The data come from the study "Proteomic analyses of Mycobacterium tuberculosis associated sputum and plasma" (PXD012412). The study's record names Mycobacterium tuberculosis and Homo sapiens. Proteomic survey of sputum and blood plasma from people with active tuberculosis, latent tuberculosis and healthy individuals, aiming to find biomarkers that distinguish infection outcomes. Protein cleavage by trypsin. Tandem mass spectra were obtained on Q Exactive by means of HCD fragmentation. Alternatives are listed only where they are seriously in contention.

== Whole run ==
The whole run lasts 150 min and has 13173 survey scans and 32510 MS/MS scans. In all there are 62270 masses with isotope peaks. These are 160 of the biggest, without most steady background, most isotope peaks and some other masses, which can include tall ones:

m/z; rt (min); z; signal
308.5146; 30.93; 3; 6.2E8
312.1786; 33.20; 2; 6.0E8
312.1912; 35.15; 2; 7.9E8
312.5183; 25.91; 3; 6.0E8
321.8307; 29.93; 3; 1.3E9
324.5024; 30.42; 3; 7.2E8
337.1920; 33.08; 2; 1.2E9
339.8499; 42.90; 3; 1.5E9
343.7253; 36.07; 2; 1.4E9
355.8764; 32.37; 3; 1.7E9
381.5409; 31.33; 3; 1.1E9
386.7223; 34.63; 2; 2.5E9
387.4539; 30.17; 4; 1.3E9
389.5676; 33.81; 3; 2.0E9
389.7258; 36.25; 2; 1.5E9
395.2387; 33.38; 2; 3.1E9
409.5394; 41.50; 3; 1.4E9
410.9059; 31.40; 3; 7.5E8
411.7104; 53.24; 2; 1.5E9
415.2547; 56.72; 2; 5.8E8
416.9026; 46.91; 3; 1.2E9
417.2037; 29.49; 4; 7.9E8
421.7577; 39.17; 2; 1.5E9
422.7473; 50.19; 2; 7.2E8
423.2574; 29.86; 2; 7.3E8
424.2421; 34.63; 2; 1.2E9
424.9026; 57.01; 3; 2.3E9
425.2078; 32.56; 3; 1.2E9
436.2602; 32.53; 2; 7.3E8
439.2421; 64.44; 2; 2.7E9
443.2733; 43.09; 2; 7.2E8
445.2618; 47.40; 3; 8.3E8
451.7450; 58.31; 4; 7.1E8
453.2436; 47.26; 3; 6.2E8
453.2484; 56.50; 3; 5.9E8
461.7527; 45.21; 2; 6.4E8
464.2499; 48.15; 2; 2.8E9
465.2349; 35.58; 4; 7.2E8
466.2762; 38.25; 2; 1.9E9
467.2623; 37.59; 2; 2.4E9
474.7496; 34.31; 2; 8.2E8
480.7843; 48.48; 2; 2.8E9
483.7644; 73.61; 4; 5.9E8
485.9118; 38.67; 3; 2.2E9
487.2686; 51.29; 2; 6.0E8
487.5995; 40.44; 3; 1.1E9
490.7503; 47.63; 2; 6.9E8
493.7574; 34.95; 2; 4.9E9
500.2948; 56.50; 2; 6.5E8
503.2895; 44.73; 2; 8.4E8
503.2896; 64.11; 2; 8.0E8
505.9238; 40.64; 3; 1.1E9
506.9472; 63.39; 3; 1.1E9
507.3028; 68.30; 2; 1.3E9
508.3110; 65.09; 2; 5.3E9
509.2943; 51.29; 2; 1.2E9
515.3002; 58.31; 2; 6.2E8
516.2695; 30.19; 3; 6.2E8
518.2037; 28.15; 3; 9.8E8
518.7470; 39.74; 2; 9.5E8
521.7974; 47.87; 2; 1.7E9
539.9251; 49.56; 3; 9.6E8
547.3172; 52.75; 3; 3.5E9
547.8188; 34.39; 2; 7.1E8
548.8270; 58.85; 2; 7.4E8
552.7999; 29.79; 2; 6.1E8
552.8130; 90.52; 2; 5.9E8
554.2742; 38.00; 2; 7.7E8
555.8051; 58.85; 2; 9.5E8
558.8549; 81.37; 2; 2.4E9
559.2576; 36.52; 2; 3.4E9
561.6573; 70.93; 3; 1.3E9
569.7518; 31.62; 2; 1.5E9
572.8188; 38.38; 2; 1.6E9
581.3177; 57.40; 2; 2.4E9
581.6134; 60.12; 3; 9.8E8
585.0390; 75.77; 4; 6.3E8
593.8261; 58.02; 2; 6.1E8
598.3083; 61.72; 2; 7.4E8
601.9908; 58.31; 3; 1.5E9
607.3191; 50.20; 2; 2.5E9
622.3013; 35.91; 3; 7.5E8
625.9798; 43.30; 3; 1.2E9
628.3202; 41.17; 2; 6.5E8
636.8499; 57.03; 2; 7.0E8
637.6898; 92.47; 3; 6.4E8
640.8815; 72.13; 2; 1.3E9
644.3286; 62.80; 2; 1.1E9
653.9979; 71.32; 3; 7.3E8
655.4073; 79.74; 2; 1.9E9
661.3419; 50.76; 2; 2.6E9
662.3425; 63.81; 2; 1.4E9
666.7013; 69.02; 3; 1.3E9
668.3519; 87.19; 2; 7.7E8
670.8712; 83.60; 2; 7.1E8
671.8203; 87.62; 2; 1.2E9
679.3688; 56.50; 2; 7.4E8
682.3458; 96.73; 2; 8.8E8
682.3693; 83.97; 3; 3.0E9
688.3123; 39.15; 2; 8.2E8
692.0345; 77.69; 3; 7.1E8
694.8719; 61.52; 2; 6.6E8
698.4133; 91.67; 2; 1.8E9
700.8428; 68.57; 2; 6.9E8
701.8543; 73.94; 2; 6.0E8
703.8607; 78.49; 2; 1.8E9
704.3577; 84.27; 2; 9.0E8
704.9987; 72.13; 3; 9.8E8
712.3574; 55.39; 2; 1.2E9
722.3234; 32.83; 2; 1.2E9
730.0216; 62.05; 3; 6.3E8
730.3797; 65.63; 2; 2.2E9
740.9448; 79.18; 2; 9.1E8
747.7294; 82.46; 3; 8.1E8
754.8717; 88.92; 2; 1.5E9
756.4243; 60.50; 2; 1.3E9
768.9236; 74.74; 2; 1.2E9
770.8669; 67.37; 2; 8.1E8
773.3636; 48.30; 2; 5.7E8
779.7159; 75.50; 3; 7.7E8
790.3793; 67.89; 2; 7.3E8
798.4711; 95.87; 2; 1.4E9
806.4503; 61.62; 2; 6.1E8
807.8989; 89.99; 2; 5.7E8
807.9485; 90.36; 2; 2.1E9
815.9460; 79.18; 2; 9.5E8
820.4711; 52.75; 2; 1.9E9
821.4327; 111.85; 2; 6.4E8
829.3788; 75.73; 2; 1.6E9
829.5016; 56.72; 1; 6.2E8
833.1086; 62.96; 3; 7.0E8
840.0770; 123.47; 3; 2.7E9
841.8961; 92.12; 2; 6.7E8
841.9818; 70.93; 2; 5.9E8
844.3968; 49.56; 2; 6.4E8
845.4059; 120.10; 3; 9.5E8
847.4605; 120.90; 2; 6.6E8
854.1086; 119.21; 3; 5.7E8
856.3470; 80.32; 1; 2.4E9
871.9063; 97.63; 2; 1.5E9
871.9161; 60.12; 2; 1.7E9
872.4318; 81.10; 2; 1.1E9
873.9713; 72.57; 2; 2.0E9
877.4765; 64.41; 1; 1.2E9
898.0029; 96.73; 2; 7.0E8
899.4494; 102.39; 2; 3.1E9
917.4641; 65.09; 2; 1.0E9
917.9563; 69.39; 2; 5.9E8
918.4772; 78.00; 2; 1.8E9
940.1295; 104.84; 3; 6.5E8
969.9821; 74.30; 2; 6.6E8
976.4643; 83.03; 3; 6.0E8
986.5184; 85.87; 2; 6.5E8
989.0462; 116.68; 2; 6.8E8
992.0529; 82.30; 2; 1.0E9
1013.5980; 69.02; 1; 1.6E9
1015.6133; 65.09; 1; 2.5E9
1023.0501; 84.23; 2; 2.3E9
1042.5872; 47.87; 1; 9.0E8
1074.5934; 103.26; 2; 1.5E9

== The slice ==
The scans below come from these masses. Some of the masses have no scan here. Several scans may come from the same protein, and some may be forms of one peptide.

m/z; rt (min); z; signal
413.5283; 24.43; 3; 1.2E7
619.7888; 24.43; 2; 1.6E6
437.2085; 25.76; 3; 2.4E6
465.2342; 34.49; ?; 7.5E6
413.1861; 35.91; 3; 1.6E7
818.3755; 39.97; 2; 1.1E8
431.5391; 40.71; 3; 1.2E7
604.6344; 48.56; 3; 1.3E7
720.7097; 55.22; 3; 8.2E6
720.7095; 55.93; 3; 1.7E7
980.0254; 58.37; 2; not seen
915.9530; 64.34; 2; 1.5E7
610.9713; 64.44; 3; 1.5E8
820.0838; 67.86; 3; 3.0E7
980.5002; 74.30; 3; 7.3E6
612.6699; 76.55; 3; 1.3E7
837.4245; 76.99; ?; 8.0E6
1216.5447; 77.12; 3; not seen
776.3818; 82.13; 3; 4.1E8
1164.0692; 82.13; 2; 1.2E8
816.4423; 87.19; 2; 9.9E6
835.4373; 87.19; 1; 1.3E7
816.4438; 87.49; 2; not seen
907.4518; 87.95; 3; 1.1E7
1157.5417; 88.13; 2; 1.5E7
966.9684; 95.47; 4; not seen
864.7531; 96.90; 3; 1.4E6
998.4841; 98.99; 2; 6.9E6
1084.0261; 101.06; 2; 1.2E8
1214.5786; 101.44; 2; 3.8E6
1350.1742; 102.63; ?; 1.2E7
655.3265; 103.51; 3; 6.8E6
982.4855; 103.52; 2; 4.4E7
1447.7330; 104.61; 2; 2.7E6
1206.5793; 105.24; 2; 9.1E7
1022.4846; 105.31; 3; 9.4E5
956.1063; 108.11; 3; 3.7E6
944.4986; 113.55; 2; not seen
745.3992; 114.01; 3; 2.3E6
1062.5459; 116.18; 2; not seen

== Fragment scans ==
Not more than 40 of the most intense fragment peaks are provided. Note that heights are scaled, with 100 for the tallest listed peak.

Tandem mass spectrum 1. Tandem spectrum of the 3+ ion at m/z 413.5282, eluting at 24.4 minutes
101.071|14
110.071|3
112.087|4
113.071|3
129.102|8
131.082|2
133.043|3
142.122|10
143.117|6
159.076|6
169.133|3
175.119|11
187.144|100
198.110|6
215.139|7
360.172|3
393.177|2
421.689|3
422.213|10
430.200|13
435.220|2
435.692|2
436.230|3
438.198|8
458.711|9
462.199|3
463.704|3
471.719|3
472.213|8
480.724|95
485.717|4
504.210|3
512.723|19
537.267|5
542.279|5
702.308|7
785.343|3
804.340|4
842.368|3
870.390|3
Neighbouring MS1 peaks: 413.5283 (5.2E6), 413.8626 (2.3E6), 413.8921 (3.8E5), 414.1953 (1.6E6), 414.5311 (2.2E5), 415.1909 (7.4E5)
Interpreted peaks: 175.119 y_1+ +R | 360.172 y_5++ | 462.199 y_7++ +GM(ox) | 512.723 y_8++ +T | 215.139 b_2+ +TI | 542.279 y_4-NH3+ | 702.308 y_5-NH3+ | 430.200 y_7-CH4SO++ | 480.724 y_8-CH4SO++ | 504.210 y_8-NH3++ | 187.144 a_2+ | 112.087 R-NH3 immonium | 133.043 C(cam) immonium
Sequence: TITGM(ox)C(cam)NNRR 0.90
Protein: Myeloperoxidase (MPO, P05164)

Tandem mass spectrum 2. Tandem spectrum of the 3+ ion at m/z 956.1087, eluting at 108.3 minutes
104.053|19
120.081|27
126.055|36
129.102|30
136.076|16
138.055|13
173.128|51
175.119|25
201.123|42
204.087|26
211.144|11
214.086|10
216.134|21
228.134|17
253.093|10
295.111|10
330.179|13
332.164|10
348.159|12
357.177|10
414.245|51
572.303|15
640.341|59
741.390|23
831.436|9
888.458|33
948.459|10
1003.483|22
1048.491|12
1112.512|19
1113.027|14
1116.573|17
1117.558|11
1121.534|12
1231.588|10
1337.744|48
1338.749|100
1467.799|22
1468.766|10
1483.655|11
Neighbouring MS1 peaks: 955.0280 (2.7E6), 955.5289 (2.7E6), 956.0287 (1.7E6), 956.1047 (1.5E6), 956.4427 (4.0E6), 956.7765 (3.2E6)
Interpreted peaks: 175.119 y_1+ +R | 414.245 y_4+ +PAA | 640.341 y_6+ +PE | 741.390 y_7+ +T | 888.458 y_8+ +F | 1003.483 y_9+ +D | 1116.573 y_10+ +L | 1231.588 y_11+ +D | 201.123 b_2+ +SL | 332.164 b_3+ +M | 1048.491 y_18-NH3++ | 1112.512 y_19-NH3++ | 173.128 a_2+ | 253.093 DH internal | 295.111 FM(ox) internal | 104.053 M immonium | 120.081 F immonium
Sequence: SLMFM(ox)QW(diox)GQLLDHDLDFTPEPAAR 0.25; or SLM(ox)FMQW(diox)GQLLDHDLDFTPEPAAR 0.05
Protein: Myeloperoxidase (MPO, P05164), if the peptide is right

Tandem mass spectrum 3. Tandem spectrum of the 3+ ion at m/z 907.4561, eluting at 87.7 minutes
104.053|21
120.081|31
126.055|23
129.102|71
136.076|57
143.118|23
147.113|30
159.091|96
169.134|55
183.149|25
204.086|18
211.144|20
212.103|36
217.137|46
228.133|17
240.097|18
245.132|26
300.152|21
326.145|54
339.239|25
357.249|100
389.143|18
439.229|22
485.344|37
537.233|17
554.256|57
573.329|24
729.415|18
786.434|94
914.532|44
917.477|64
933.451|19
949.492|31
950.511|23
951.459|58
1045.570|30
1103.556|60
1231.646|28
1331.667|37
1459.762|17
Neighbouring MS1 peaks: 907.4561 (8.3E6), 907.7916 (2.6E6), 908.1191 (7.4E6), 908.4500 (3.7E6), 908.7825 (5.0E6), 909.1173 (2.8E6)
Interpreted peaks: 147.113 y_1+ +K | 357.249 y_3+ +PL | 573.329 y_5+ +SE | 729.415 y_7+ +GV | 786.434 y_8+ +G | 917.477 y_9+ +M | 1103.556 y_10+ +W | 1331.667 y_12+ +DI | 951.459 b_8+ | 129.102 y_1-H2O+ | 339.239 y_3-H2O+ | 933.451 b_8-H2O+ | 183.149 PL-CO internal | 211.144 PL internal | 212.103 PN internal | 217.137 LM-CO internal | 228.133 NI internal | 245.132 LM internal | 326.145 PNN internal | 439.229 PNNI internal | 554.256 PNNID internal | 104.053 M immonium | 136.076 Y immonium | 159.091 W immonium
Sequence: KLMEQYGTPNNIDIWMGGVSEPLK 0.90
Protein: Myeloperoxidase (MPO, P05164)

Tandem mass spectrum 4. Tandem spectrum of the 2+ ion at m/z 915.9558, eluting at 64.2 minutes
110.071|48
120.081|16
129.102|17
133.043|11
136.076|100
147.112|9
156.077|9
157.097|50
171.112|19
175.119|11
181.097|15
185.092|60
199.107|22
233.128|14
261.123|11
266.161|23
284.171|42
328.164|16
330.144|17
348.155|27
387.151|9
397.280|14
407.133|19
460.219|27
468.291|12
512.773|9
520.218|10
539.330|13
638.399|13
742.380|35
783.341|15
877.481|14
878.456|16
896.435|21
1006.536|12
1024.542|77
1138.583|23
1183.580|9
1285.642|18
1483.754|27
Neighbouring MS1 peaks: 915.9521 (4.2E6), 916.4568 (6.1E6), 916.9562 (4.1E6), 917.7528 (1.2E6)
Interpreted peaks: 147.112 y_1+ +K | 284.171 y_2+ +H | 468.291 y_4+ +AL | 539.330 y_5+ +A | 638.399 y_6+ +V | 1024.542 y_10+ | 512.773 y_10++ | 1138.583 y_11+ +N | 1285.642 y_12+ +F | 1483.754 y_14+ +PT | 742.380 y_14++ | 185.092 b_2+ +SP | 348.155 b_3+ +Y | 129.102 y_1-H2O+ | 266.161 y_2-H2O+ | 1006.536 y_10-H2O+ | 330.144 b_3-H2O+ | 157.097 a_2+ | 171.112 VA internal | 181.097 PT-H2O internal | 199.107 PT internal | 233.128 PY-CO internal | 261.123 PY internal | 387.151 PSSD internal | 460.219 PTFN internal | 110.071 H immonium | 120.081 F immonium | 136.076 Y immonium
Sequence: SPYPTFNPSSDVAALHK 0.99
Protein: Annexin A1 (ANXA1, P04083)

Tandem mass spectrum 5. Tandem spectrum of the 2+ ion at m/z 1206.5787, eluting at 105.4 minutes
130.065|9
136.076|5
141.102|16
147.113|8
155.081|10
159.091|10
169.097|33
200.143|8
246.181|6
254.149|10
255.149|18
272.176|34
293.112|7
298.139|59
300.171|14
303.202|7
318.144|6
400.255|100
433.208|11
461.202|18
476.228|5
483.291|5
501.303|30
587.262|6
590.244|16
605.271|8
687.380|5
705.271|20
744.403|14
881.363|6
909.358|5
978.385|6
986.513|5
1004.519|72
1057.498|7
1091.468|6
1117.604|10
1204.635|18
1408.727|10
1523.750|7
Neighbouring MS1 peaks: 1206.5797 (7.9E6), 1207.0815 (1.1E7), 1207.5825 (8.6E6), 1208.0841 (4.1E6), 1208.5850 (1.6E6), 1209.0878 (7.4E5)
Interpreted peaks: 147.113 y_1+ +K | 246.181 y_2+ +V | 303.202 y_3+ +G | 400.255 y_4+ +P | 501.303 y_5+ +T | 687.380 y_6+ +W | 744.403 y_7+ +G | 1004.519 y_9+ +PY | 1117.604 y_10+ +L | 1204.635 y_11+ +S | 1408.727 y_13+ +GF | 1523.750 y_14+ +D | 300.171 b_2+ +WL | 483.291 y_5-H2O+ | 986.513 y_9-H2O+ | 272.176 a_2+ | 141.102 PA-CO internal | 155.081 PG internal | 169.097 PA internal | 254.149 PGV internal | 293.112 EY internal | 298.139 PAE internal | 318.144 PYG internal | 461.202 PAEY internal | 590.244 PAEYE internal | 605.271 PYGWT internal | 705.271 PAEYED internal | 136.076 Y immonium | 159.091 W immonium
Sequence: WLPAEYEDGFSLPYGWTPGVK 0.99
Protein: Myeloperoxidase (MPO, P05164)

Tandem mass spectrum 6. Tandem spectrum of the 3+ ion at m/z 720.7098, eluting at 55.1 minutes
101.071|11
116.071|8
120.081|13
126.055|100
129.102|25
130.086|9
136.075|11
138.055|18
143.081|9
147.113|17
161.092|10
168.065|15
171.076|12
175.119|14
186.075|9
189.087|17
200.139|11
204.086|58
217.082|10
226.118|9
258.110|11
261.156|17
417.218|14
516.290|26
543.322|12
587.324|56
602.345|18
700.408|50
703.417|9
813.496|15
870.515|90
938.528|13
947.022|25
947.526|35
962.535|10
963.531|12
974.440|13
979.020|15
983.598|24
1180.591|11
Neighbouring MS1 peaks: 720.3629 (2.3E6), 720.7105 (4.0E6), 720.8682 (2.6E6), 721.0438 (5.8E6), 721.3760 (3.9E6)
Interpreted peaks: 175.119 y_1+ +R | 417.218 y_3+ +NQ | 516.290 y_4+ +V | 700.408 y_6+ +LA | 813.496 y_7+ +L | 870.515 y_8+ +G | 983.598 y_9+ +L | 587.324 b_3+ +N(hexnac)LR | 101.071 Q immonium
Sequence: N(hexnac)LRNM(ox)SNQLGLLAVNQR 0.30; or NLRN(hexnac)M(ox)SNQLGLLAVNQR 0.25; or NLRNM(ox)SN(hexnac)QLGLLAVNQR 0.25; or NLRNM(ox)S(hexnac)NQLGLLAVNQR 0.05
Protein: Myeloperoxidase (MPO, P05164)

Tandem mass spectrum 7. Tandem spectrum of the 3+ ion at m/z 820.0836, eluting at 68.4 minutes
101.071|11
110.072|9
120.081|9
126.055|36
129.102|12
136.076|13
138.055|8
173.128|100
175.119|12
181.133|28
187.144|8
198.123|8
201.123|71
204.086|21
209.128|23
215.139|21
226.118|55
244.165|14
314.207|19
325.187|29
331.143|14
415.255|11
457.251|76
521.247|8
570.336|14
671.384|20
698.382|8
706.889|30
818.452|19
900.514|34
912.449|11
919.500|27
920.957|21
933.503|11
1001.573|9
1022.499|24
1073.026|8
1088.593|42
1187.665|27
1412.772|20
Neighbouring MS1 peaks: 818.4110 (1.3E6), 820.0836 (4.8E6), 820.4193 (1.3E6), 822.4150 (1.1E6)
Interpreted peaks: 175.119 y_1+ +R | 457.251 y_4+ +PAN | 570.336 y_5+ +I | 671.384 y_6+ +T | 818.452 y_7+ +F | 919.500 y_8+ +T | 1022.499 y_17++ | 1073.026 y_18++ +T | 201.123 b_2+ +TV | 314.207 b_3+ +L | 415.255 b_4+ +T | 173.128 a_2+ | 187.144 LT-CO internal | 215.139 LT internal | 521.247 PATNH internal | 110.072 H immonium | 120.081 F immonium
Sequence: TVLTPATNHMGN(hexnac)VTFTIPANR 0.25; or TVLTPATN(hexnac)HMGNVTFTIPANR 0.10
Protein: Complement C3 (C3, P01024), if the peptide is right

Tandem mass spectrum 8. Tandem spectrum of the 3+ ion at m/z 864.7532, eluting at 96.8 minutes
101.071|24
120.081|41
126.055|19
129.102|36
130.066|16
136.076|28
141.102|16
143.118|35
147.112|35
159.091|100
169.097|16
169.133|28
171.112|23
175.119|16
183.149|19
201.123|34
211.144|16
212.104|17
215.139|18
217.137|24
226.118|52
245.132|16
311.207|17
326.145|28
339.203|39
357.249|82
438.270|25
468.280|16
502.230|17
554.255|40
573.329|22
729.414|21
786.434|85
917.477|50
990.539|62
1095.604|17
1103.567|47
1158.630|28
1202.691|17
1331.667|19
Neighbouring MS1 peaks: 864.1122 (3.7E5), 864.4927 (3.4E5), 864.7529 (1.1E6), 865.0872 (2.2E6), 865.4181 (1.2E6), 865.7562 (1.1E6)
Against scan 3, the neutral mass is about 128.11 Da lighter. The peaks in common include that scan's y_1+, y_3+, y_5+, y_7+, y_8+, y_9+ and y_12+.
Interpreted peaks: 147.112 y_1+ +K | 357.249 y_3+ +PL | 573.329 y_5+ +SE | 729.414 y_7+ +GV | 786.434 y_8+ +G | 917.477 y_9+ +M | 1331.667 y_12+ +DIW | 245.132 b_2+ +LM | 502.230 b_4+ +EQ | 129.102 y_1-H2O+ | 468.280 y_4-H2O+ | 217.137 a_2+ | 183.149 PL-CO internal | 211.144 PL internal | 212.104 PN internal | 326.145 PNN internal | 554.255 PNNID internal | 101.071 Q immonium | 136.076 Y immonium | 159.091 W immonium
Sequence: LMEQYGTPNNIDIWMGGVSEPLK 0.90
Protein: Myeloperoxidase (MPO, P05164)

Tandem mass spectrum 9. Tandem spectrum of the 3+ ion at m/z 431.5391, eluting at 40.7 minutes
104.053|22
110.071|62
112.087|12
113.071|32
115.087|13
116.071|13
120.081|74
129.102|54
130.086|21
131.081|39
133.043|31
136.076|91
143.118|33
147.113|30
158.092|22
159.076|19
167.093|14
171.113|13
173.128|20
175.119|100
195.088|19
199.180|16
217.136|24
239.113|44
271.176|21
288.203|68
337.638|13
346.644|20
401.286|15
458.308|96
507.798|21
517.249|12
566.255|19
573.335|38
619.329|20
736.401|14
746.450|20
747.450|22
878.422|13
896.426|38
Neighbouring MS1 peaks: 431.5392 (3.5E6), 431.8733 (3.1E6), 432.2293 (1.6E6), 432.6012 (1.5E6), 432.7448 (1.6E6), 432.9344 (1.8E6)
Interpreted peaks: 175.119 y_1+ +R | 288.203 y_2+ +L | 401.286 y_3+ +L | 458.308 y_4+ +G | 573.335 y_5+ +D | 736.401 y_6+ +Y | 896.426 y_7+ +C(cam) | 517.249 y_8++ +H | 159.076 b_2+ +GT | 158.092 y_1-NH3+ | 271.176 y_2-NH3+ | 878.422 y_7-H2O+ | 131.081 a_2+ | 143.118 GL-CO internal | 171.113 GL internal | 239.113 TH internal | 110.071 H immonium | 112.087 R-NH3 immonium | 133.043 C(cam) immonium | 136.076 Y immonium
Sequence: GTTHC(cam)YDGLLR 0.99
Protein: CD177 antigen (CD177, Q8N6Q3)

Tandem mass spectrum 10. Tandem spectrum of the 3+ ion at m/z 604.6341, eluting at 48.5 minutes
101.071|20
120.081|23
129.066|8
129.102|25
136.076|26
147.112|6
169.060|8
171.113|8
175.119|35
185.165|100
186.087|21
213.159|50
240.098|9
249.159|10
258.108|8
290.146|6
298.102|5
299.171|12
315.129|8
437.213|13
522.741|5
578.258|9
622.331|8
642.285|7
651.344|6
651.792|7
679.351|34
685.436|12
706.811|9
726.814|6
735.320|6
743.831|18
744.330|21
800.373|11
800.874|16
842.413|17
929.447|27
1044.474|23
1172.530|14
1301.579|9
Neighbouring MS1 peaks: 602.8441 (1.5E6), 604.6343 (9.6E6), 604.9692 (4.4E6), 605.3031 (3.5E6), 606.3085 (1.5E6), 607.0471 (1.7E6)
Interpreted peaks: 175.119 y_1+ +R | 290.146 y_2+ +D | 437.213 y_3+ +F | 622.331 y_5+ +GK | 679.351 y_6+ +G | 842.413 y_7+ +Y | 929.447 y_8+ +S | 1044.474 y_9+ +D | 522.741 y_9++ | 1172.530 y_10+ +Q | 1301.579 y_11+ +E | 743.831 y_13++ +GQ | 800.373 y_14++ +L | 213.159 b_2+ +IV | 578.258 y_10-NH3++ | 642.285 y_11-H2O++ | 706.811 y_12-NH3++ | 735.320 y_13-NH3++ | 185.165 a_2+ | 171.113 LG internal | 186.087 GQ internal | 240.098 QE-H2O internal | 258.108 QE internal | 299.171 LGQ internal | 315.129 GQE internal | 101.071 Q immonium | 120.081 F immonium | 136.076 Y immonium | 744.330 y_13++ M+1 | 800.874 y_14++ M+1
Sequence: IVLGQEQDSYGGKFDR 0.99
Protein: Serum amyloid P-component (APCS, P02743)

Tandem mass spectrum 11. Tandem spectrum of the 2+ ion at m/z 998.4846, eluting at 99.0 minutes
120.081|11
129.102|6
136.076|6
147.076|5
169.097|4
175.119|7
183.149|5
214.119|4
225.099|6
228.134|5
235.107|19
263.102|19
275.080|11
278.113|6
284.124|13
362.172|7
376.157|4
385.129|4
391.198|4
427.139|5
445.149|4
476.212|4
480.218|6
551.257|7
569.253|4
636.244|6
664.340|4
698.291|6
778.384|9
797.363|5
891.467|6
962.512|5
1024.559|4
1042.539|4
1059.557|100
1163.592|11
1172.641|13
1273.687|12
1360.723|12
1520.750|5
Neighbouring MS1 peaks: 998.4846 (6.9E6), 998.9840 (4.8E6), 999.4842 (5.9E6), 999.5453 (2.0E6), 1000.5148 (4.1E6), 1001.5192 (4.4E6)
Interpreted peaks: 175.119 y_1+ +R | 480.218 y_3+ +SW(diox) | 551.257 y_4+ +A | 664.340 y_5+ +L | 778.384 y_6+ +N | 891.467 y_7+ +L | 962.512 y_8+ +A | 1059.557 y_9+ +P | 1172.641 y_10+ +L | 1273.687 y_11+ +T | 1360.723 y_12+ +S | 1520.750 y_13+ +C(cam) | 263.102 b_2+ +DF | 362.172 b_3+ +V | 476.212 b_4+ +N | 636.244 b_5+ +C(cam) | 376.157 y_2-NH3+ | 1042.539 y_9-NH3+ | 235.107 a_2+ | 169.097 PA internal | 214.119 VN internal | 228.134 LN internal | 275.080 NC(cam) internal | 120.081 F immonium
Sequence: DFVNC(cam)STLPALNLASW(diox)R 0.90
Protein: Myeloperoxidase (MPO, P05164)

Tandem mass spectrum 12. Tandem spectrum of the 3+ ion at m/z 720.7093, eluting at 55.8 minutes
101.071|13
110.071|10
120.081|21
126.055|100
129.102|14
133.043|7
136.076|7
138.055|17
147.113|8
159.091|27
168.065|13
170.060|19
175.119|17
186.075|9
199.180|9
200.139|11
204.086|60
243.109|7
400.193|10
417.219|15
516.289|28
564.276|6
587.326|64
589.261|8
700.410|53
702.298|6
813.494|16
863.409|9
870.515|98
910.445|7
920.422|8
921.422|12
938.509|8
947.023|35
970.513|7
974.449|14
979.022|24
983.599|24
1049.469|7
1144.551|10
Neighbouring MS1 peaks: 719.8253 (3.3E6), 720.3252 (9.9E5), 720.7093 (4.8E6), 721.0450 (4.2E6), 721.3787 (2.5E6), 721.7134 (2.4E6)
Interpreted peaks: 175.119 y_1+ +R | 417.219 y_3+ +NQ | 516.289 y_4+ +V | 700.410 y_6+ +LA | 813.494 y_7+ +L | 870.515 y_8+ +G | 983.599 y_9+ +L | 1049.469 b_7+ | 589.261 b_8++ +Q | 400.193 y_3-NH3+ | 243.109 NQ internal | 101.071 Q immonium
Sequence: N(hexnac)LRNM(ox)SNQLGLLAVNQR 0.30; or NLRN(hexnac)M(ox)SNQLGLLAVNQR 0.25; or NLRNM(ox)SN(hexnac)QLGLLAVNQR 0.25; or NLRNM(ox)S(hexnac)NQLGLLAVNQR 0.05
Protein: Myeloperoxidase (MPO, P05164)

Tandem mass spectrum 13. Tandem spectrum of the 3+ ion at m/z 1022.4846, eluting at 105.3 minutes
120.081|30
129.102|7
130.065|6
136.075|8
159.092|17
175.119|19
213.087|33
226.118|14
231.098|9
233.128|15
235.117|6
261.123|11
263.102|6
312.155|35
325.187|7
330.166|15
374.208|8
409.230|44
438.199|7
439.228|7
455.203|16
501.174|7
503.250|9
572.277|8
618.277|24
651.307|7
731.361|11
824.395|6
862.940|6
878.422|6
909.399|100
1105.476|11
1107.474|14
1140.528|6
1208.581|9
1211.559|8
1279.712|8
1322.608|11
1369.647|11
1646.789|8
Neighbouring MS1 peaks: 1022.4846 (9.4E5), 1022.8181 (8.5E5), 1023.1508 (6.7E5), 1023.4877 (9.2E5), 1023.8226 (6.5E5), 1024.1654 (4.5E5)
Interpreted peaks: 175.119 y_1+ +R | 409.230 y_3+ +PH | 909.399 y_7+ | 455.203 y_7++ | 1322.608 y_10+ +NWI | 1646.789 y_13+ +PQV | 231.098 b_2+ +ET | 330.166 b_3+ +V | 213.087 b_2-H2O+ | 312.155 b_3-H2O+ | 226.118 PQ internal | 233.128 PY-CO internal | 235.117 PH internal | 261.123 PY internal | 325.187 PQV internal | 374.208 PYL internal | 438.199 PDPQ internal | 439.228 PQVN internal | 501.174 PC(cam)QD internal | 503.250 PYLE internal | 618.277 PYLED internal | 651.307 PDPQVN internal | 731.361 PYLEDI internal | 120.081 F immonium | 136.075 Y immonium | 159.092 W immonium
Sequence: ETVFPYLEDIPDPQVNWIPC(cam)QDPHR 0.90
Protein: Pantetheine hydrolase VNN2 (VNN2, O95498)

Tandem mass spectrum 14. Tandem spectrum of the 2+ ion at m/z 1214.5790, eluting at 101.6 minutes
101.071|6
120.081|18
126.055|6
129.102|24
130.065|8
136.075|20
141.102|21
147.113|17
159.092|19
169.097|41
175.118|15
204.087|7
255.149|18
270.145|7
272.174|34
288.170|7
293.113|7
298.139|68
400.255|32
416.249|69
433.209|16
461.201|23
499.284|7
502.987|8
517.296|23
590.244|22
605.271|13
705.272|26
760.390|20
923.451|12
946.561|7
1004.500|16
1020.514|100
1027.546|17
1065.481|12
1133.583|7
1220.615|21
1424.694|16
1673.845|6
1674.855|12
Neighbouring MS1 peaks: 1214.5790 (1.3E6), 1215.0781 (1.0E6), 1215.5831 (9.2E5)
Interpreted peaks: 147.113 y_1+ +K | 416.249 y_4+ +P(ox)GV | 517.296 y_5+ +T | 760.390 y_7+ +GW | 923.451 y_8+ +Y | 1020.514 y_9+ +P | 1133.583 y_10+ +L | 1220.615 y_11+ +S | 1424.694 y_13+ +GF | 129.102 y_1-H2O+ | 499.284 y_5-H2O+ | 272.174 a_2+ | 141.102 PA-CO internal | 169.097 PA internal | 461.201 PAEY internal | 120.081 F immonium | 136.075 Y immonium | 159.092 W immonium
Sequence: WLPAEYEDGFSLPYGWTP(ox)GVK 0.40
Protein: Myeloperoxidase (MPO, P05164), if the peptide is right

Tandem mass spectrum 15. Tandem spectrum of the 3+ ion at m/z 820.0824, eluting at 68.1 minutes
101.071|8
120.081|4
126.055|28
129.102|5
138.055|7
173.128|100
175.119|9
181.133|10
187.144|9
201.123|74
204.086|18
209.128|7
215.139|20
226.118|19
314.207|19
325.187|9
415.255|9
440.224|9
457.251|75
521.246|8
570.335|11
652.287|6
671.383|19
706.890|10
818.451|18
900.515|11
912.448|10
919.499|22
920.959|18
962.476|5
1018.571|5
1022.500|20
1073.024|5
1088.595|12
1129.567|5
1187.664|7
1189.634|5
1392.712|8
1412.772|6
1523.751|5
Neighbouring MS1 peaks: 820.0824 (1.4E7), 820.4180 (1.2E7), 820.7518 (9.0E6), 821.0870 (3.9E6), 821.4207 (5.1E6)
Interpreted peaks: 175.119 y_1+ +R | 457.251 y_4+ +PAN | 570.335 y_5+ +I | 671.383 y_6+ +T | 818.451 y_7+ +F | 919.499 y_8+ +T | 1018.571 y_9+ +V | 1392.712 y_11+ +GN(hexnac) | 1523.751 y_12+ +M | 1022.500 y_17++ | 1073.024 y_18++ +T | 1129.567 y_19++ +L | 201.123 b_2+ +TV | 314.207 b_3+ +L | 415.255 b_4+ +T | 440.224 y_4-NH3+ | 173.128 a_2+ | 187.144 LT-CO internal | 215.139 LT internal | 521.246 PATNH internal | 652.287 PATNHM internal | 120.081 F immonium
Sequence: TVLTPATNHMGN(hexnac)VTFTIPANR 0.80; or TVLTPATN(hexnac)HMGNVTFTIPANR 0.05
Protein: Complement C3 (C3, P01024)

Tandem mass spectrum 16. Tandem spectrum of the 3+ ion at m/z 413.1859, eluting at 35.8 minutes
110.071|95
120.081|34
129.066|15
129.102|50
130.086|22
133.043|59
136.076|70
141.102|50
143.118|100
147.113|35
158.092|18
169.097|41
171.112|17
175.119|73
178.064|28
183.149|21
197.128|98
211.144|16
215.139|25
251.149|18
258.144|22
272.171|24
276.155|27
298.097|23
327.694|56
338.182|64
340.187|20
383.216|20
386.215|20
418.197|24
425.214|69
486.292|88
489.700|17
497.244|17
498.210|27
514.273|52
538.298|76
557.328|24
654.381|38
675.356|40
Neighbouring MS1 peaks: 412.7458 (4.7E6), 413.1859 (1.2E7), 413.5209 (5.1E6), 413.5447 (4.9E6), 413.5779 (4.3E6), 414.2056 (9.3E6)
Interpreted peaks: 175.119 y_1+ +R | 338.182 y_2+ +Y | 425.214 y_3+ +S | 538.298 y_4+ +L | 675.356 y_5+ +H | 418.197 y_6++ +C(cam) | 498.210 y_7++ +C(cam) | 158.092 y_1-NH3+ | 489.700 y_7-NH3++ | 215.139 a_2+ | 110.071 H immonium | 133.043 C(cam) immonium | 136.076 Y immonium
Sequence: ELC(cam)C(cam)HLSYR 0.99
Protein: Pantetheine hydrolase VNN2 (VNN2, O95498)

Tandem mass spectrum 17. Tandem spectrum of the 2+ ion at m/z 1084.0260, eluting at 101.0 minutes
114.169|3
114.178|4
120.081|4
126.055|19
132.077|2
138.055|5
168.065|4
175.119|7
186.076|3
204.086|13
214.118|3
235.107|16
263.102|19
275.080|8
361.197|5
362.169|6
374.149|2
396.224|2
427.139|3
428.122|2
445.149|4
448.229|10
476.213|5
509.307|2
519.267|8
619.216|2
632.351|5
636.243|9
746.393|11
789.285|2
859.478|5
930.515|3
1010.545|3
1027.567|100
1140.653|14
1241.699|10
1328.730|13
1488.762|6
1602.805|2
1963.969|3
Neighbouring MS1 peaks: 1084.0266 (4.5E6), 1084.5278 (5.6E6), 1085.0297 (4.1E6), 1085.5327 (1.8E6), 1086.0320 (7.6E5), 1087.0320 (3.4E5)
Compared with scan 11, the neutral mass is about 171.08 Da heavier. Recurring here: scan 11's b_2+, b_3+ and y_1+.
Interpreted peaks: 175.119 y_1+ +R | 361.197 y_2+ +W | 448.229 y_3+ +S | 519.267 y_4+ +A | 632.351 y_5+ +L | 746.393 y_6+ +N | 859.478 y_7+ +L | 930.515 y_8+ +A | 1027.567 y_9+ +P | 1140.653 y_10+ +L | 1241.699 y_11+ +T | 1328.730 y_12+ +S | 1488.762 y_13+ +C(cam) | 263.102 b_2+ +DF | 362.169 b_3+ +V | 1010.545 y_9-NH3+ | 235.107 a_2+ | 396.224 PALN internal | 509.307 PALNL internal | 120.081 F immonium
Sequence: DFVN(hexnac)C(cam)STLPALNLASWR 0.55; or DFVNC(cam)S(hexnac)TLPALNLASWR 0.30
Protein: Myeloperoxidase (MPO, P05164)

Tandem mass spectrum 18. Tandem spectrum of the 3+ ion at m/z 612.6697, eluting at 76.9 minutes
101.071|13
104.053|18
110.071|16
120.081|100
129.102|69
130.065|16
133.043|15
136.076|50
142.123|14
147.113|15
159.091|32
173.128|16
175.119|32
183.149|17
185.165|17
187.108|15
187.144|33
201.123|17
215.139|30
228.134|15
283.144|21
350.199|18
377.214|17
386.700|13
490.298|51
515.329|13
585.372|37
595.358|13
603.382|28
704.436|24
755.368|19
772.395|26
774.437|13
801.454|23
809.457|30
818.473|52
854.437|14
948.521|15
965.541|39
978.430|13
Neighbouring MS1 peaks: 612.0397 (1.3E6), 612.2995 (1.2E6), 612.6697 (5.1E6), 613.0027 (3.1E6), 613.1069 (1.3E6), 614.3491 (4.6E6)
Interpreted peaks: 175.119 y_1+ +R | 377.214 y_3+ +TT | 490.298 y_4+ +L | 603.382 y_5+ +I | 704.436 y_6+ +T | 818.473 y_7+ +N | 965.541 y_8+ +F | 772.395 b_7+ | 386.700 b_7++ | 585.372 y_5-H2O+ | 801.454 y_7-NH3+ | 948.521 y_8-NH3+ | 755.368 b_7-NH3+ | 854.437 b_8-NH3+ | 187.144 TI-CO internal | 215.139 TI internal | 120.081 F immonium
Sequence: R(cit)KGTDVNVFNTILTTR 0.70; or RKGTDVN(deam)VFNTILTTR 0.20
Protein: Annexin A1 (ANXA1, P04083)

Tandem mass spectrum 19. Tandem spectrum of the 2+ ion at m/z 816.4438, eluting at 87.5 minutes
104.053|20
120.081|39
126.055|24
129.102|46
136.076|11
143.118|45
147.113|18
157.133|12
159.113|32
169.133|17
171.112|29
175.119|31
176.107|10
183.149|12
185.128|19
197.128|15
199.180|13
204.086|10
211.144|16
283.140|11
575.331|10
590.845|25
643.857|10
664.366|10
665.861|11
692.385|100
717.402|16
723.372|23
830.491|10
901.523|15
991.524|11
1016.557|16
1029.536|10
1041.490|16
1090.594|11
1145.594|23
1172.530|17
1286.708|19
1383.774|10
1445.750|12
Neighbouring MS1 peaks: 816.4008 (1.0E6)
Interpreted peaks: 175.119 y_1+ +R | 575.331 y_4+ +TWL | 991.524 y_6+ +N(hexnac)V | 1090.594 y_7+ +V | 1286.708 y_9+ +PV | 643.857 y_9++ | 1383.774 y_10+ +P | 692.385 y_10++ | 120.081 F immonium
Sequence: FTPPVVN(hexnac)VTWLR 0.85
Protein: HLA class II histocompatibility antigen, DR alpha chain (HLA-DRA, P01903)

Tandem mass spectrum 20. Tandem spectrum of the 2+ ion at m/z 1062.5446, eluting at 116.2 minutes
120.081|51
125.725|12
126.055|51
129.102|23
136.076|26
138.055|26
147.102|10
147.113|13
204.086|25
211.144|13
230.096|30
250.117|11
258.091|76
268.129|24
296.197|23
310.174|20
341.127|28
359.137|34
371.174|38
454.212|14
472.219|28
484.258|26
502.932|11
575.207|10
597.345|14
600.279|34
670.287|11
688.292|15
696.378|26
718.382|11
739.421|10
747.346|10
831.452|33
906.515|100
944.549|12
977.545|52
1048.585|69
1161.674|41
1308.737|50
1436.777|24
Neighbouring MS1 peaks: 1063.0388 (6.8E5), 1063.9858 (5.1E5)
Interpreted peaks: 147.113 y_1+ +K | 310.174 y_2+ +Y | 696.378 y_5+ +C(cam)LL | 906.515 y_7+ +PI | 977.545 y_8+ +A | 1048.585 y_9+ +A | 1161.674 y_10+ +L | 1308.737 y_11+ +F | 1436.777 y_12+ +Q | 575.207 b_5+ | 688.292 b_6+ +L | 129.102 y_1-H2O+ | 670.287 b_6-H2O+ | 211.144 PI internal | 230.096 PC(cam)-CO internal | 258.091 PC(cam) internal | 341.127 PC(cam)T-H2O internal | 359.137 PC(cam)T internal | 371.174 PIC(cam) internal | 472.219 PC(cam)TL internal | 484.258 PIC(cam)L internal | 597.345 PIC(cam)LL internal | 600.279 PC(cam)TLQ internal | 747.346 PC(cam)TLQF internal | 120.081 F immonium | 136.076 Y immonium
Sequence: TDPC(cam)TLQFLAAPIC(cam)LLYK 0.99
Protein: Polyunsaturated fatty acid 5-lipoxygenase (ALOX5, P09917)

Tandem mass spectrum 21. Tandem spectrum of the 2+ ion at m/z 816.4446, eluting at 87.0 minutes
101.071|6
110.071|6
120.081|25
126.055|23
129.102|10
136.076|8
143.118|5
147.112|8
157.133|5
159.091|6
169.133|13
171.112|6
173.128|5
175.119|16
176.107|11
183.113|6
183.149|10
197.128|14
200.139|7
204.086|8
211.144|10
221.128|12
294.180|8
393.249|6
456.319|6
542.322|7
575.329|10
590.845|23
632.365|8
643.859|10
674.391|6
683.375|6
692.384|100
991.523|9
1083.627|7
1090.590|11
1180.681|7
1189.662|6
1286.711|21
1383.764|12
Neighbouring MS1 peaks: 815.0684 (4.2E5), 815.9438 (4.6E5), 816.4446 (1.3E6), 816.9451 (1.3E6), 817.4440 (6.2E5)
The same precursor as scan 19 and at about the same time. The peaks in common include that scan's y_1+, y_4+, y_6+, y_7+, y_9+, y_9++, y_10+ and y_10++.
Interpreted peaks: 175.119 y_1+ +R | 575.329 y_4+ +TWL | 991.523 y_6+ +N(hexnac)V | 1090.590 y_7+ +V | 1189.662 y_8+ +V | 1286.711 y_9+ +P | 643.859 y_9++ | 1383.764 y_10+ +P | 692.384 y_10++ | 683.375 y_10-H2O++ | 221.128 a_2+ | 169.133 PV-CO internal | 197.128 PV internal | 294.180 PPV internal | 393.249 PPVV internal | 120.081 F immonium | 159.091 W immonium
Sequence: FTPPVVN(hexnac)VTWLR 0.90
Protein: HLA class II histocompatibility antigen, DR alpha chain (HLA-DRA, P01903)

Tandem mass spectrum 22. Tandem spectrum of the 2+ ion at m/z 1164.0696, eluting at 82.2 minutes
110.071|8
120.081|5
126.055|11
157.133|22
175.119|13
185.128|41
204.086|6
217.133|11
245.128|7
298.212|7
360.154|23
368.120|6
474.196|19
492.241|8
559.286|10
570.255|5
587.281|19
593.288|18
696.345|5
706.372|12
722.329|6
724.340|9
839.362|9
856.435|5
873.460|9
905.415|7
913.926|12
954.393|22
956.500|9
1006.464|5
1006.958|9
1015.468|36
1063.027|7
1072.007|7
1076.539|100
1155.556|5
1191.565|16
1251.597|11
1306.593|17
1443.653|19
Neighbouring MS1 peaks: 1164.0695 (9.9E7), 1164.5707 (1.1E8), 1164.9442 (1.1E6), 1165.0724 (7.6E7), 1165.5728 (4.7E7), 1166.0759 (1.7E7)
Interpreted peaks: 175.119 y_1+ +R | 492.241 y_2+ +N(hexnac) | 593.288 y_3+ +T | 706.372 y_4+ +L | 1076.539 y_7+ +PC(cam)L | 1191.565 y_8+ +D | 1306.593 y_9+ +D | 1443.653 y_10+ +H | 722.329 y_10++ | 1015.468 y_15++ | 1072.007 y_16++ +L | 185.128 b_2+ +AL | 298.212 b_3+ +L | 1251.597 b_11+ | 1006.464 y_15-H2O++ | 1006.958 y_15-NH3++ | 157.133 a_2+ | 1155.556 precursor-NH3++ | 217.133 PF-CO internal | 245.128 PF internal | 360.154 PFD internal | 368.120 HDD internal | 474.196 PFDN internal | 587.281 PFDNL internal | 724.340 PFDNLH internal | 110.071 H immonium | 120.081 F immonium
Sequence: ALLPFDNLHDDPC(cam)LLTN(hexnac)R 0.90
Protein: Myeloperoxidase (MPO, P05164) (or a close relative)

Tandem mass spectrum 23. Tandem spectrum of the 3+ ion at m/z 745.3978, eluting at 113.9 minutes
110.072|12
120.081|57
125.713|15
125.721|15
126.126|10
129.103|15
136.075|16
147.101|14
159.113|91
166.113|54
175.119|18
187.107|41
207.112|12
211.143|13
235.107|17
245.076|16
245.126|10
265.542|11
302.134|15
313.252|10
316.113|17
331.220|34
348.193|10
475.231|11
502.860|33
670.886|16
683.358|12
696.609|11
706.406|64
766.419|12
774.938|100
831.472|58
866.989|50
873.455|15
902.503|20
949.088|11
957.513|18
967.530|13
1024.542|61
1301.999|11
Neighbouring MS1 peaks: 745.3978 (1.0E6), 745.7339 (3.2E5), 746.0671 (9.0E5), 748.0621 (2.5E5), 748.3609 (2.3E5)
Interpreted peaks: 175.119 y_1+ +R | 331.220 y_2+ +R | 166.113 y_2++ | 873.455 y_7+ | 670.886 y_12++ | 706.406 y_13++ +A | 774.938 y_14++ +H | 831.472 y_15++ +L | 866.989 y_16++ +A | 902.503 y_17++ +A | 1024.542 y_19++ +DE | 187.107 b_2+ +SV | 302.134 b_3+ +D | 766.419 y_14-NH3++ | 159.113 a_2+ | 245.076 DE internal | 316.113 DEA internal | 110.072 H immonium
Sequence: SVDEAALHAAVIAINEAIDRR 0.99
Protein: Ras GTPase-activating-like protein IQGAP1 (IQGAP1, P46940)

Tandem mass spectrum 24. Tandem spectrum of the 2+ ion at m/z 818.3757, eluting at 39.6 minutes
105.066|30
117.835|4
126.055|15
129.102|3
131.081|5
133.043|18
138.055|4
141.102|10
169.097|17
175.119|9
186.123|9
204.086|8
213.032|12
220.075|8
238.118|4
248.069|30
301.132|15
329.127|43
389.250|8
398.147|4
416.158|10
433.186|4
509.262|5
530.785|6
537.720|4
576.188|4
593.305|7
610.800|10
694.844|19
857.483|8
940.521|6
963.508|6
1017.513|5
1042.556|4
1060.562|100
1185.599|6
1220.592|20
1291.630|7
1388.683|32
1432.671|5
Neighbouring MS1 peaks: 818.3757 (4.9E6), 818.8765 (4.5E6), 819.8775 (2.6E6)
Interpreted peaks: 175.119 y_1+ +R | 389.250 y_3+ +TI | 963.508 y_7+ | 1060.562 y_8+ +P | 530.785 y_8++ | 1220.592 y_9+ +C(cam) | 610.800 y_9++ | 1291.630 y_10+ +A | 1388.683 y_11+ +P | 694.844 y_11++ | 248.069 b_2+ +SC(cam) | 416.158 b_4+ +PA | 576.188 b_5+ +C(cam) | 1042.556 y_8-H2O+ | 398.147 b_4-H2O+ | 220.075 a_2+ | 141.102 PA-CO internal | 169.097 PA internal | 329.127 C(cam)PA internal | 133.043 C(cam) immonium
Sequence: SC(cam)PAC(cam)PGSN(hexnac)ITIR 0.75; or SC(cam)PAC(cam)PGS(hexnac)NITIR 0.15
Protein: Myeloperoxidase (MPO, P05164)

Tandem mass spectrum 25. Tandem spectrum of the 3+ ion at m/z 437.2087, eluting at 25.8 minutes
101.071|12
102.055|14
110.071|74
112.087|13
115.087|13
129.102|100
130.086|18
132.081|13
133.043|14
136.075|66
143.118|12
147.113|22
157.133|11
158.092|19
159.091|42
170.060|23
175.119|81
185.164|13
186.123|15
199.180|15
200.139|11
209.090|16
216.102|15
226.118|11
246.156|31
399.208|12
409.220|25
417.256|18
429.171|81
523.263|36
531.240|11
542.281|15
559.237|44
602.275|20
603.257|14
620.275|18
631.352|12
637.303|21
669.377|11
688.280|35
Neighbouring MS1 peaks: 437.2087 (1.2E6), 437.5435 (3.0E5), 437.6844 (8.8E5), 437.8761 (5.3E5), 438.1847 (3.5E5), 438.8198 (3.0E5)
Interpreted peaks: 175.119 y_1+ +R | 246.156 y_2+ +A | 409.220 y_3+ +Y | 523.263 y_4+ +N | 637.303 y_5+ +N | 531.240 b_5+ | 602.275 b_6+ +A | 158.092 y_1-NH3+ | 620.275 y_5-NH3+ | 102.055 E immonium | 112.087 R-NH3 immonium | 136.075 Y immonium
Sequence: TGKEDAANNYAR 0.99
Protein: Tubulin alpha-1B chain (TUBA1B, P68363) (or a close relative)

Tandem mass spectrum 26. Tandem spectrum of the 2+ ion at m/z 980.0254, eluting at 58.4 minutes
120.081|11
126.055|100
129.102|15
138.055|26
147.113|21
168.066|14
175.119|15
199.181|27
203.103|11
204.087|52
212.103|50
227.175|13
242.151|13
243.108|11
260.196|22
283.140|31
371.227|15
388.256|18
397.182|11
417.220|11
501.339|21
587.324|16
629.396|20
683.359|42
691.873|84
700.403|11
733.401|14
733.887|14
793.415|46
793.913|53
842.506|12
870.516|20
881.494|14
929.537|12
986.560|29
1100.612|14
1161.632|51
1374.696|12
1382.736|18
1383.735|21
Interpreted peaks: 175.119 y_1+ +R | 417.220 y_3+ +NQ | 587.324 y_5+ +AV | 700.403 y_6+ +L | 870.516 y_8+ +GL
Sequence: NLRNM(ox)SNQLGLLAVNQR selected as M+2 0.90
Protein: Myeloperoxidase (MPO, P05164)

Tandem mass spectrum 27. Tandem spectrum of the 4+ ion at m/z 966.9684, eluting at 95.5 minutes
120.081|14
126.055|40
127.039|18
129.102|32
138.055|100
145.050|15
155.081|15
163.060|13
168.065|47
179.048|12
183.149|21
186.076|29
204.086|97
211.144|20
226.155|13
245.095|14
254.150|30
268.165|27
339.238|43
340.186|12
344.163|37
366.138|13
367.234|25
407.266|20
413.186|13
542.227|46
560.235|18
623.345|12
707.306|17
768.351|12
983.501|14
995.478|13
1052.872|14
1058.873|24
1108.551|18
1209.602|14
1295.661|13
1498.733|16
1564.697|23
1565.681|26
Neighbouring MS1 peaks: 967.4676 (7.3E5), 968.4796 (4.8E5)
Interpreted peaks: none made
Sequence: not identified

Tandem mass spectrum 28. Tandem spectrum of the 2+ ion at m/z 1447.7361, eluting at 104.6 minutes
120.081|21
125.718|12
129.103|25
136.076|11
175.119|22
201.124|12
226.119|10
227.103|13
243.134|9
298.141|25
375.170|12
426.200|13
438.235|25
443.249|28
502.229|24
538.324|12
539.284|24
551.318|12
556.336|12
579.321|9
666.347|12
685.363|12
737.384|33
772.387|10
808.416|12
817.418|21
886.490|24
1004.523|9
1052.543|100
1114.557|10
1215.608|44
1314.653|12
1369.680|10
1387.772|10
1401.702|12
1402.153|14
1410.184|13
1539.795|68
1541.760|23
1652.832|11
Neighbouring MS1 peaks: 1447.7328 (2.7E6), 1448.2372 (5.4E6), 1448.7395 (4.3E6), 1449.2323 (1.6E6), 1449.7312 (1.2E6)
Interpreted peaks: 438.235 y_3+ +YQK | 551.318 y_4+ +L | 666.347 y_5+ +D | 737.384 y_6+ +A | 808.416 y_7+ +A | 1052.543 y_9+ +PF | 1215.608 y_10+ +Y | 1314.653 y_11+ +V | 1539.795 y_13+ +PQ | 201.124 b_2+ +TV | 443.249 b_4+ +LE | 556.336 b_5+ +L | 817.418 b_7+ +M(ox)N | 1114.557 b_10+ +PEA | 129.103 y_1-H2O+ | 538.324 b_5-H2O+ | 685.363 b_6-H2O+ | 226.119 PQ internal | 227.103 PE internal | 243.134 LE internal | 298.141 PEA internal | 375.170 LM(ox)N internal | 426.200 PEAQ internal | 502.229 PFAAD internal | 539.284 PEAQL internal | 120.081 F immonium | 136.076 Y immonium
Sequence: TVLELM(ox)NPEAQLPQVYPFAADLYQK 0.99
Protein: Ras GTPase-activating-like protein IQGAP1 (IQGAP1, P46940)

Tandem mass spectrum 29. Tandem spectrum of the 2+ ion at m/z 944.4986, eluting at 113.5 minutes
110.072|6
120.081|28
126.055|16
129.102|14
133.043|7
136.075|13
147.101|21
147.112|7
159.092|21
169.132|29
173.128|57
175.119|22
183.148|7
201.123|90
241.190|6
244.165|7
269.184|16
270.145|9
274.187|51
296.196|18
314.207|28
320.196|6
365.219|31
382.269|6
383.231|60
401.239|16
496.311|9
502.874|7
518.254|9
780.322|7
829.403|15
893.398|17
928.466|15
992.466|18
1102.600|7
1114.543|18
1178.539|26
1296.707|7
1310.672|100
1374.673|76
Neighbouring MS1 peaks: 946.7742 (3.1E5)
Interpreted peaks: 175.119 y_1+ +R | 274.187 y_2+ +V | 518.254 y_4+ +ED | 780.322 y_6+ +M(ox)D | 893.398 y_7+ +L | 992.466 y_8+ +V | 1178.539 y_9+ +W | 1374.673 y_11+ +PV | 201.123 b_2+ +SL | 314.207 b_3+ +L | 401.239 b_4+ +S | 829.403 y_7-CH4SO+ | 928.466 y_8-CH4SO+ | 1114.543 y_9-CH4SO+ | 1310.672 y_11-CH4SO+ | 296.196 b_3-H2O+ | 383.231 b_4-H2O+ | 496.311 b_5-H2O+ | 173.128 a_2+ | 159.092 W immonium
Sequence: SLLSLPVWVLM(ox)DEDVR 0.99
Protein: Neutrophil cytosol factor 4 (NCF4, Q15080)

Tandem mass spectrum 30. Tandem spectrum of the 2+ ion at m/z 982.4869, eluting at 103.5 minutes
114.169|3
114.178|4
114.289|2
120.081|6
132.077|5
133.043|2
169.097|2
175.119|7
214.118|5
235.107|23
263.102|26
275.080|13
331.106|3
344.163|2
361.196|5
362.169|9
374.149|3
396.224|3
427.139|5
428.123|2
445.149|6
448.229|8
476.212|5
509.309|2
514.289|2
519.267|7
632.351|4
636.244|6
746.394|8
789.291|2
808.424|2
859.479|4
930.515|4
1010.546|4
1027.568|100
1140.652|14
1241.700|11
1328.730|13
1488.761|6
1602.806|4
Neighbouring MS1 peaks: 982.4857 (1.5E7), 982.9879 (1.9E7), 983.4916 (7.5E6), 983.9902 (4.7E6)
Against scan 11, the neutral mass is about 32.00 Da lighter. Shared peaks include scan 11's b_2+, b_3+, b_4+, b_5+ and y_1+. Shifted by that mass: scan 11's y_3+ to 448.229, y_4+ to 519.267, y_5+ to 632.351, y_6+ to 746.394, y_7+ to 859.479.
Interpreted peaks: 175.119 y_1+ +R | 361.196 y_2+ +W | 448.229 y_3+ +S | 519.267 y_4+ +A | 632.351 y_5+ +L | 746.394 y_6+ +N | 859.479 y_7+ +L | 930.515 y_8+ +A | 1027.568 y_9+ +P | 514.289 y_9++ | 1140.652 y_10+ +L | 1241.700 y_11+ +T | 1328.730 y_12+ +S | 1488.761 y_13+ +C(cam) | 1602.806 y_14+ +N | 263.102 b_2+ +DF | 362.169 b_3+ +V | 476.212 b_4+ +N | 636.244 b_5+ +C(cam) | 1010.546 y_9-NH3+ | 344.163 b_3-H2O+ | 235.107 a_2+ | 169.097 PA internal | 214.118 VN internal | 275.080 NC(cam) internal | 374.149 VNC(cam) internal | 396.224 PALN internal | 509.309 PALNL internal | 120.081 F immonium | 133.043 C(cam) immonium
Sequence: DFVNC(cam)STLPALNLASWR 0.99
Protein: Myeloperoxidase (MPO, P05164)

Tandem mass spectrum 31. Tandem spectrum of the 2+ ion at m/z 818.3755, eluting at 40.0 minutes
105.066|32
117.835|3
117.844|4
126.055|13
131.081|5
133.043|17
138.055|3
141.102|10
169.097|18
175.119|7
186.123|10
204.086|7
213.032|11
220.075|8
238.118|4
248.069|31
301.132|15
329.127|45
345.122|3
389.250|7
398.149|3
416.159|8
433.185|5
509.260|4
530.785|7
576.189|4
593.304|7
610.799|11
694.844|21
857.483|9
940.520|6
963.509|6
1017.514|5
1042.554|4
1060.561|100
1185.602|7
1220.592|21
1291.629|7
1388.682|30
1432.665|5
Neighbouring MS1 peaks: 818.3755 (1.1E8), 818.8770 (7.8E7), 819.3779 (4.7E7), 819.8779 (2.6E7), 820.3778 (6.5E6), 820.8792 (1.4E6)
Interpreted peaks: 175.119 y_1+ +R | 389.250 y_3+ +TI | 963.509 y_7+ | 1060.561 y_8+ +P | 530.785 y_8++ | 1220.592 y_9+ +C(cam) | 610.799 y_9++ | 1291.629 y_10+ +A | 1388.682 y_11+ +P | 694.844 y_11++ | 248.069 b_2+ +SC(cam) | 345.122 b_3+ +P | 416.159 b_4+ +A | 576.189 b_5+ +C(cam) | 1042.554 y_8-H2O+ | 398.149 b_4-H2O+ | 220.075 a_2+ | 141.102 PA-CO internal | 169.097 PA internal | 329.127 C(cam)PA internal | 133.043 C(cam) immonium
Sequence: SC(cam)PAC(cam)PGSN(hexnac)ITIR 0.75; or SC(cam)PAC(cam)PGS(hexnac)NITIR 0.15
Protein: Myeloperoxidase (MPO, P05164)

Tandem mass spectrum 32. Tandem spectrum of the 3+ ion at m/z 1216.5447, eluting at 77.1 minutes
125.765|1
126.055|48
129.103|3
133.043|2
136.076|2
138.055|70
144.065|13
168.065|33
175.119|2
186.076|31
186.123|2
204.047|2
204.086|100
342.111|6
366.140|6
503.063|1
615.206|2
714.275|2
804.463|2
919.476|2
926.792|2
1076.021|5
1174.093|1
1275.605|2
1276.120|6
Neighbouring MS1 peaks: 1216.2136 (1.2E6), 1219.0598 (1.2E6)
Interpreted peaks: none made
Sequence: not identified

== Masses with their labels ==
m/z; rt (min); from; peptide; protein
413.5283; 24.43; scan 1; TITGM(ox)C(cam)NNRR; MPO
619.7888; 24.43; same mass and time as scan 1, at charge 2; TITGM(ox)C(cam)NNRR; MPO
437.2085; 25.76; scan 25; TGKEDAANNYAR; TUBA1B (or a close relative)
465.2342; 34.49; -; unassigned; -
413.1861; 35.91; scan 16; ELC(cam)C(cam)HLSYR; VNN2
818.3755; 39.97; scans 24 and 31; SC(cam)PAC(cam)PGSN(hexnac)ITIR (site uncertain); MPO
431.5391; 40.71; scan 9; GTTHC(cam)YDGLLR; CD177
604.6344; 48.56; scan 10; IVLGQEQDSYGGKFDR; APCS
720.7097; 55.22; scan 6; N(hexnac)LRNM(ox)SNQLGLLAVNQR (site uncertain); MPO
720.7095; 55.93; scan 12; N(hexnac)LRNM(ox)SNQLGLLAVNQR (site uncertain); MPO
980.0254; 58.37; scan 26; NLRNM(ox)SNQLGLLAVNQR selected as M+2; MPO
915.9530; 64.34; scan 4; SPYPTFNPSSDVAALHK; ANXA1
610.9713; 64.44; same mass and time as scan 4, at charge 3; SPYPTFNPSSDVAALHK; ANXA1
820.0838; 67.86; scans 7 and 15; TVLTPATNHMGN(hexnac)VTFTIPANR (site uncertain); C3
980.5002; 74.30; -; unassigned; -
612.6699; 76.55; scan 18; R(cit)KGTDVNVFNTILTTR (site uncertain); ANXA1
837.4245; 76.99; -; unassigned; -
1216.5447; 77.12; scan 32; unassigned; -
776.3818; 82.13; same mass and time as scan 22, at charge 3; ALLPFDNLHDDPC(cam)LLTN(hexnac)R; MPO (or a close relative)
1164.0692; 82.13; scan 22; ALLPFDNLHDDPC(cam)LLTN(hexnac)R; MPO (or a close relative)
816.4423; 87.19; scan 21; FTPPVVN(hexnac)VTWLR; HLA-DRA
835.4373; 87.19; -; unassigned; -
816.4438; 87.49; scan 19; FTPPVVN(hexnac)VTWLR; HLA-DRA
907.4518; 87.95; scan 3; KLMEQYGTPNNIDIWMGGVSEPLK; MPO
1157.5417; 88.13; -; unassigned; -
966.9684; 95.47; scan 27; unassigned; -
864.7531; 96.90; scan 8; LMEQYGTPNNIDIWMGGVSEPLK; MPO
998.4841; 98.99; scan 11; DFVNC(cam)STLPALNLASW(diox)R; MPO
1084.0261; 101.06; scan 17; DFVN(hexnac)C(cam)STLPALNLASWR (site uncertain); MPO
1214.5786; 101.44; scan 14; WLPAEYEDGFSLPYGWTP(ox)GVK (only a guess); MPO, if the peptide is right
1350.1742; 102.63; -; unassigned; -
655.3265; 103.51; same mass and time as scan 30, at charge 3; DFVNC(cam)STLPALNLASWR; MPO
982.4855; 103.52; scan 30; DFVNC(cam)STLPALNLASWR; MPO
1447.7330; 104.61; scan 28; TVLELM(ox)NPEAQLPQVYPFAADLYQK; IQGAP1
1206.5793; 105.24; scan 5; WLPAEYEDGFSLPYGWTPGVK; MPO
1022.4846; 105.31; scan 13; ETVFPYLEDIPDPQVNWIPC(cam)QDPHR; VNN2
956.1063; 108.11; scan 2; SLMFM(ox)QW(diox)GQLLDHDLDFTPEPAAR (only a guess); MPO, if the peptide is right
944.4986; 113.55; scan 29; SLLSLPVWVLM(ox)DEDVR; NCF4
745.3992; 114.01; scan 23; SVDEAALHAAVIAINEAIDRR; IQGAP1
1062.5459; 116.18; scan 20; TDPC(cam)TLQFLAAPIC(cam)LLYK; ALOX5

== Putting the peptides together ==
- Scans 1, 3, 5, 6, 8, 11, 12, 17, 22, 24, 26, 30 and 31: 8 peptides of Myeloperoxidase (MPO, P05164). These scans cover residues 175-184, 198-218, 315-327, 352-368, 375-392, 629-652 and 726-742 of its 745 residues. 1 of the peptides could also come from a close relative. Scans 2 and 14 may belong here too.
- Scans 4 and 18: 2 peptides of Annexin A1 (ANXA1, P04083). These scans cover residues 37-53 and 213-228 of its 346 residues.
- Scans 13 and 16: 2 peptides of Pantetheine hydrolase VNN2 (VNN2, O95498). These scans cover residues 91-115 and 364-372 of its 520 residues.
- Scans 23 and 28: 2 peptides of Ras GTPase-activating-like protein IQGAP1 (IQGAP1, P46940). These scans cover residues 211-231 and 407-431 of its 1657 residues.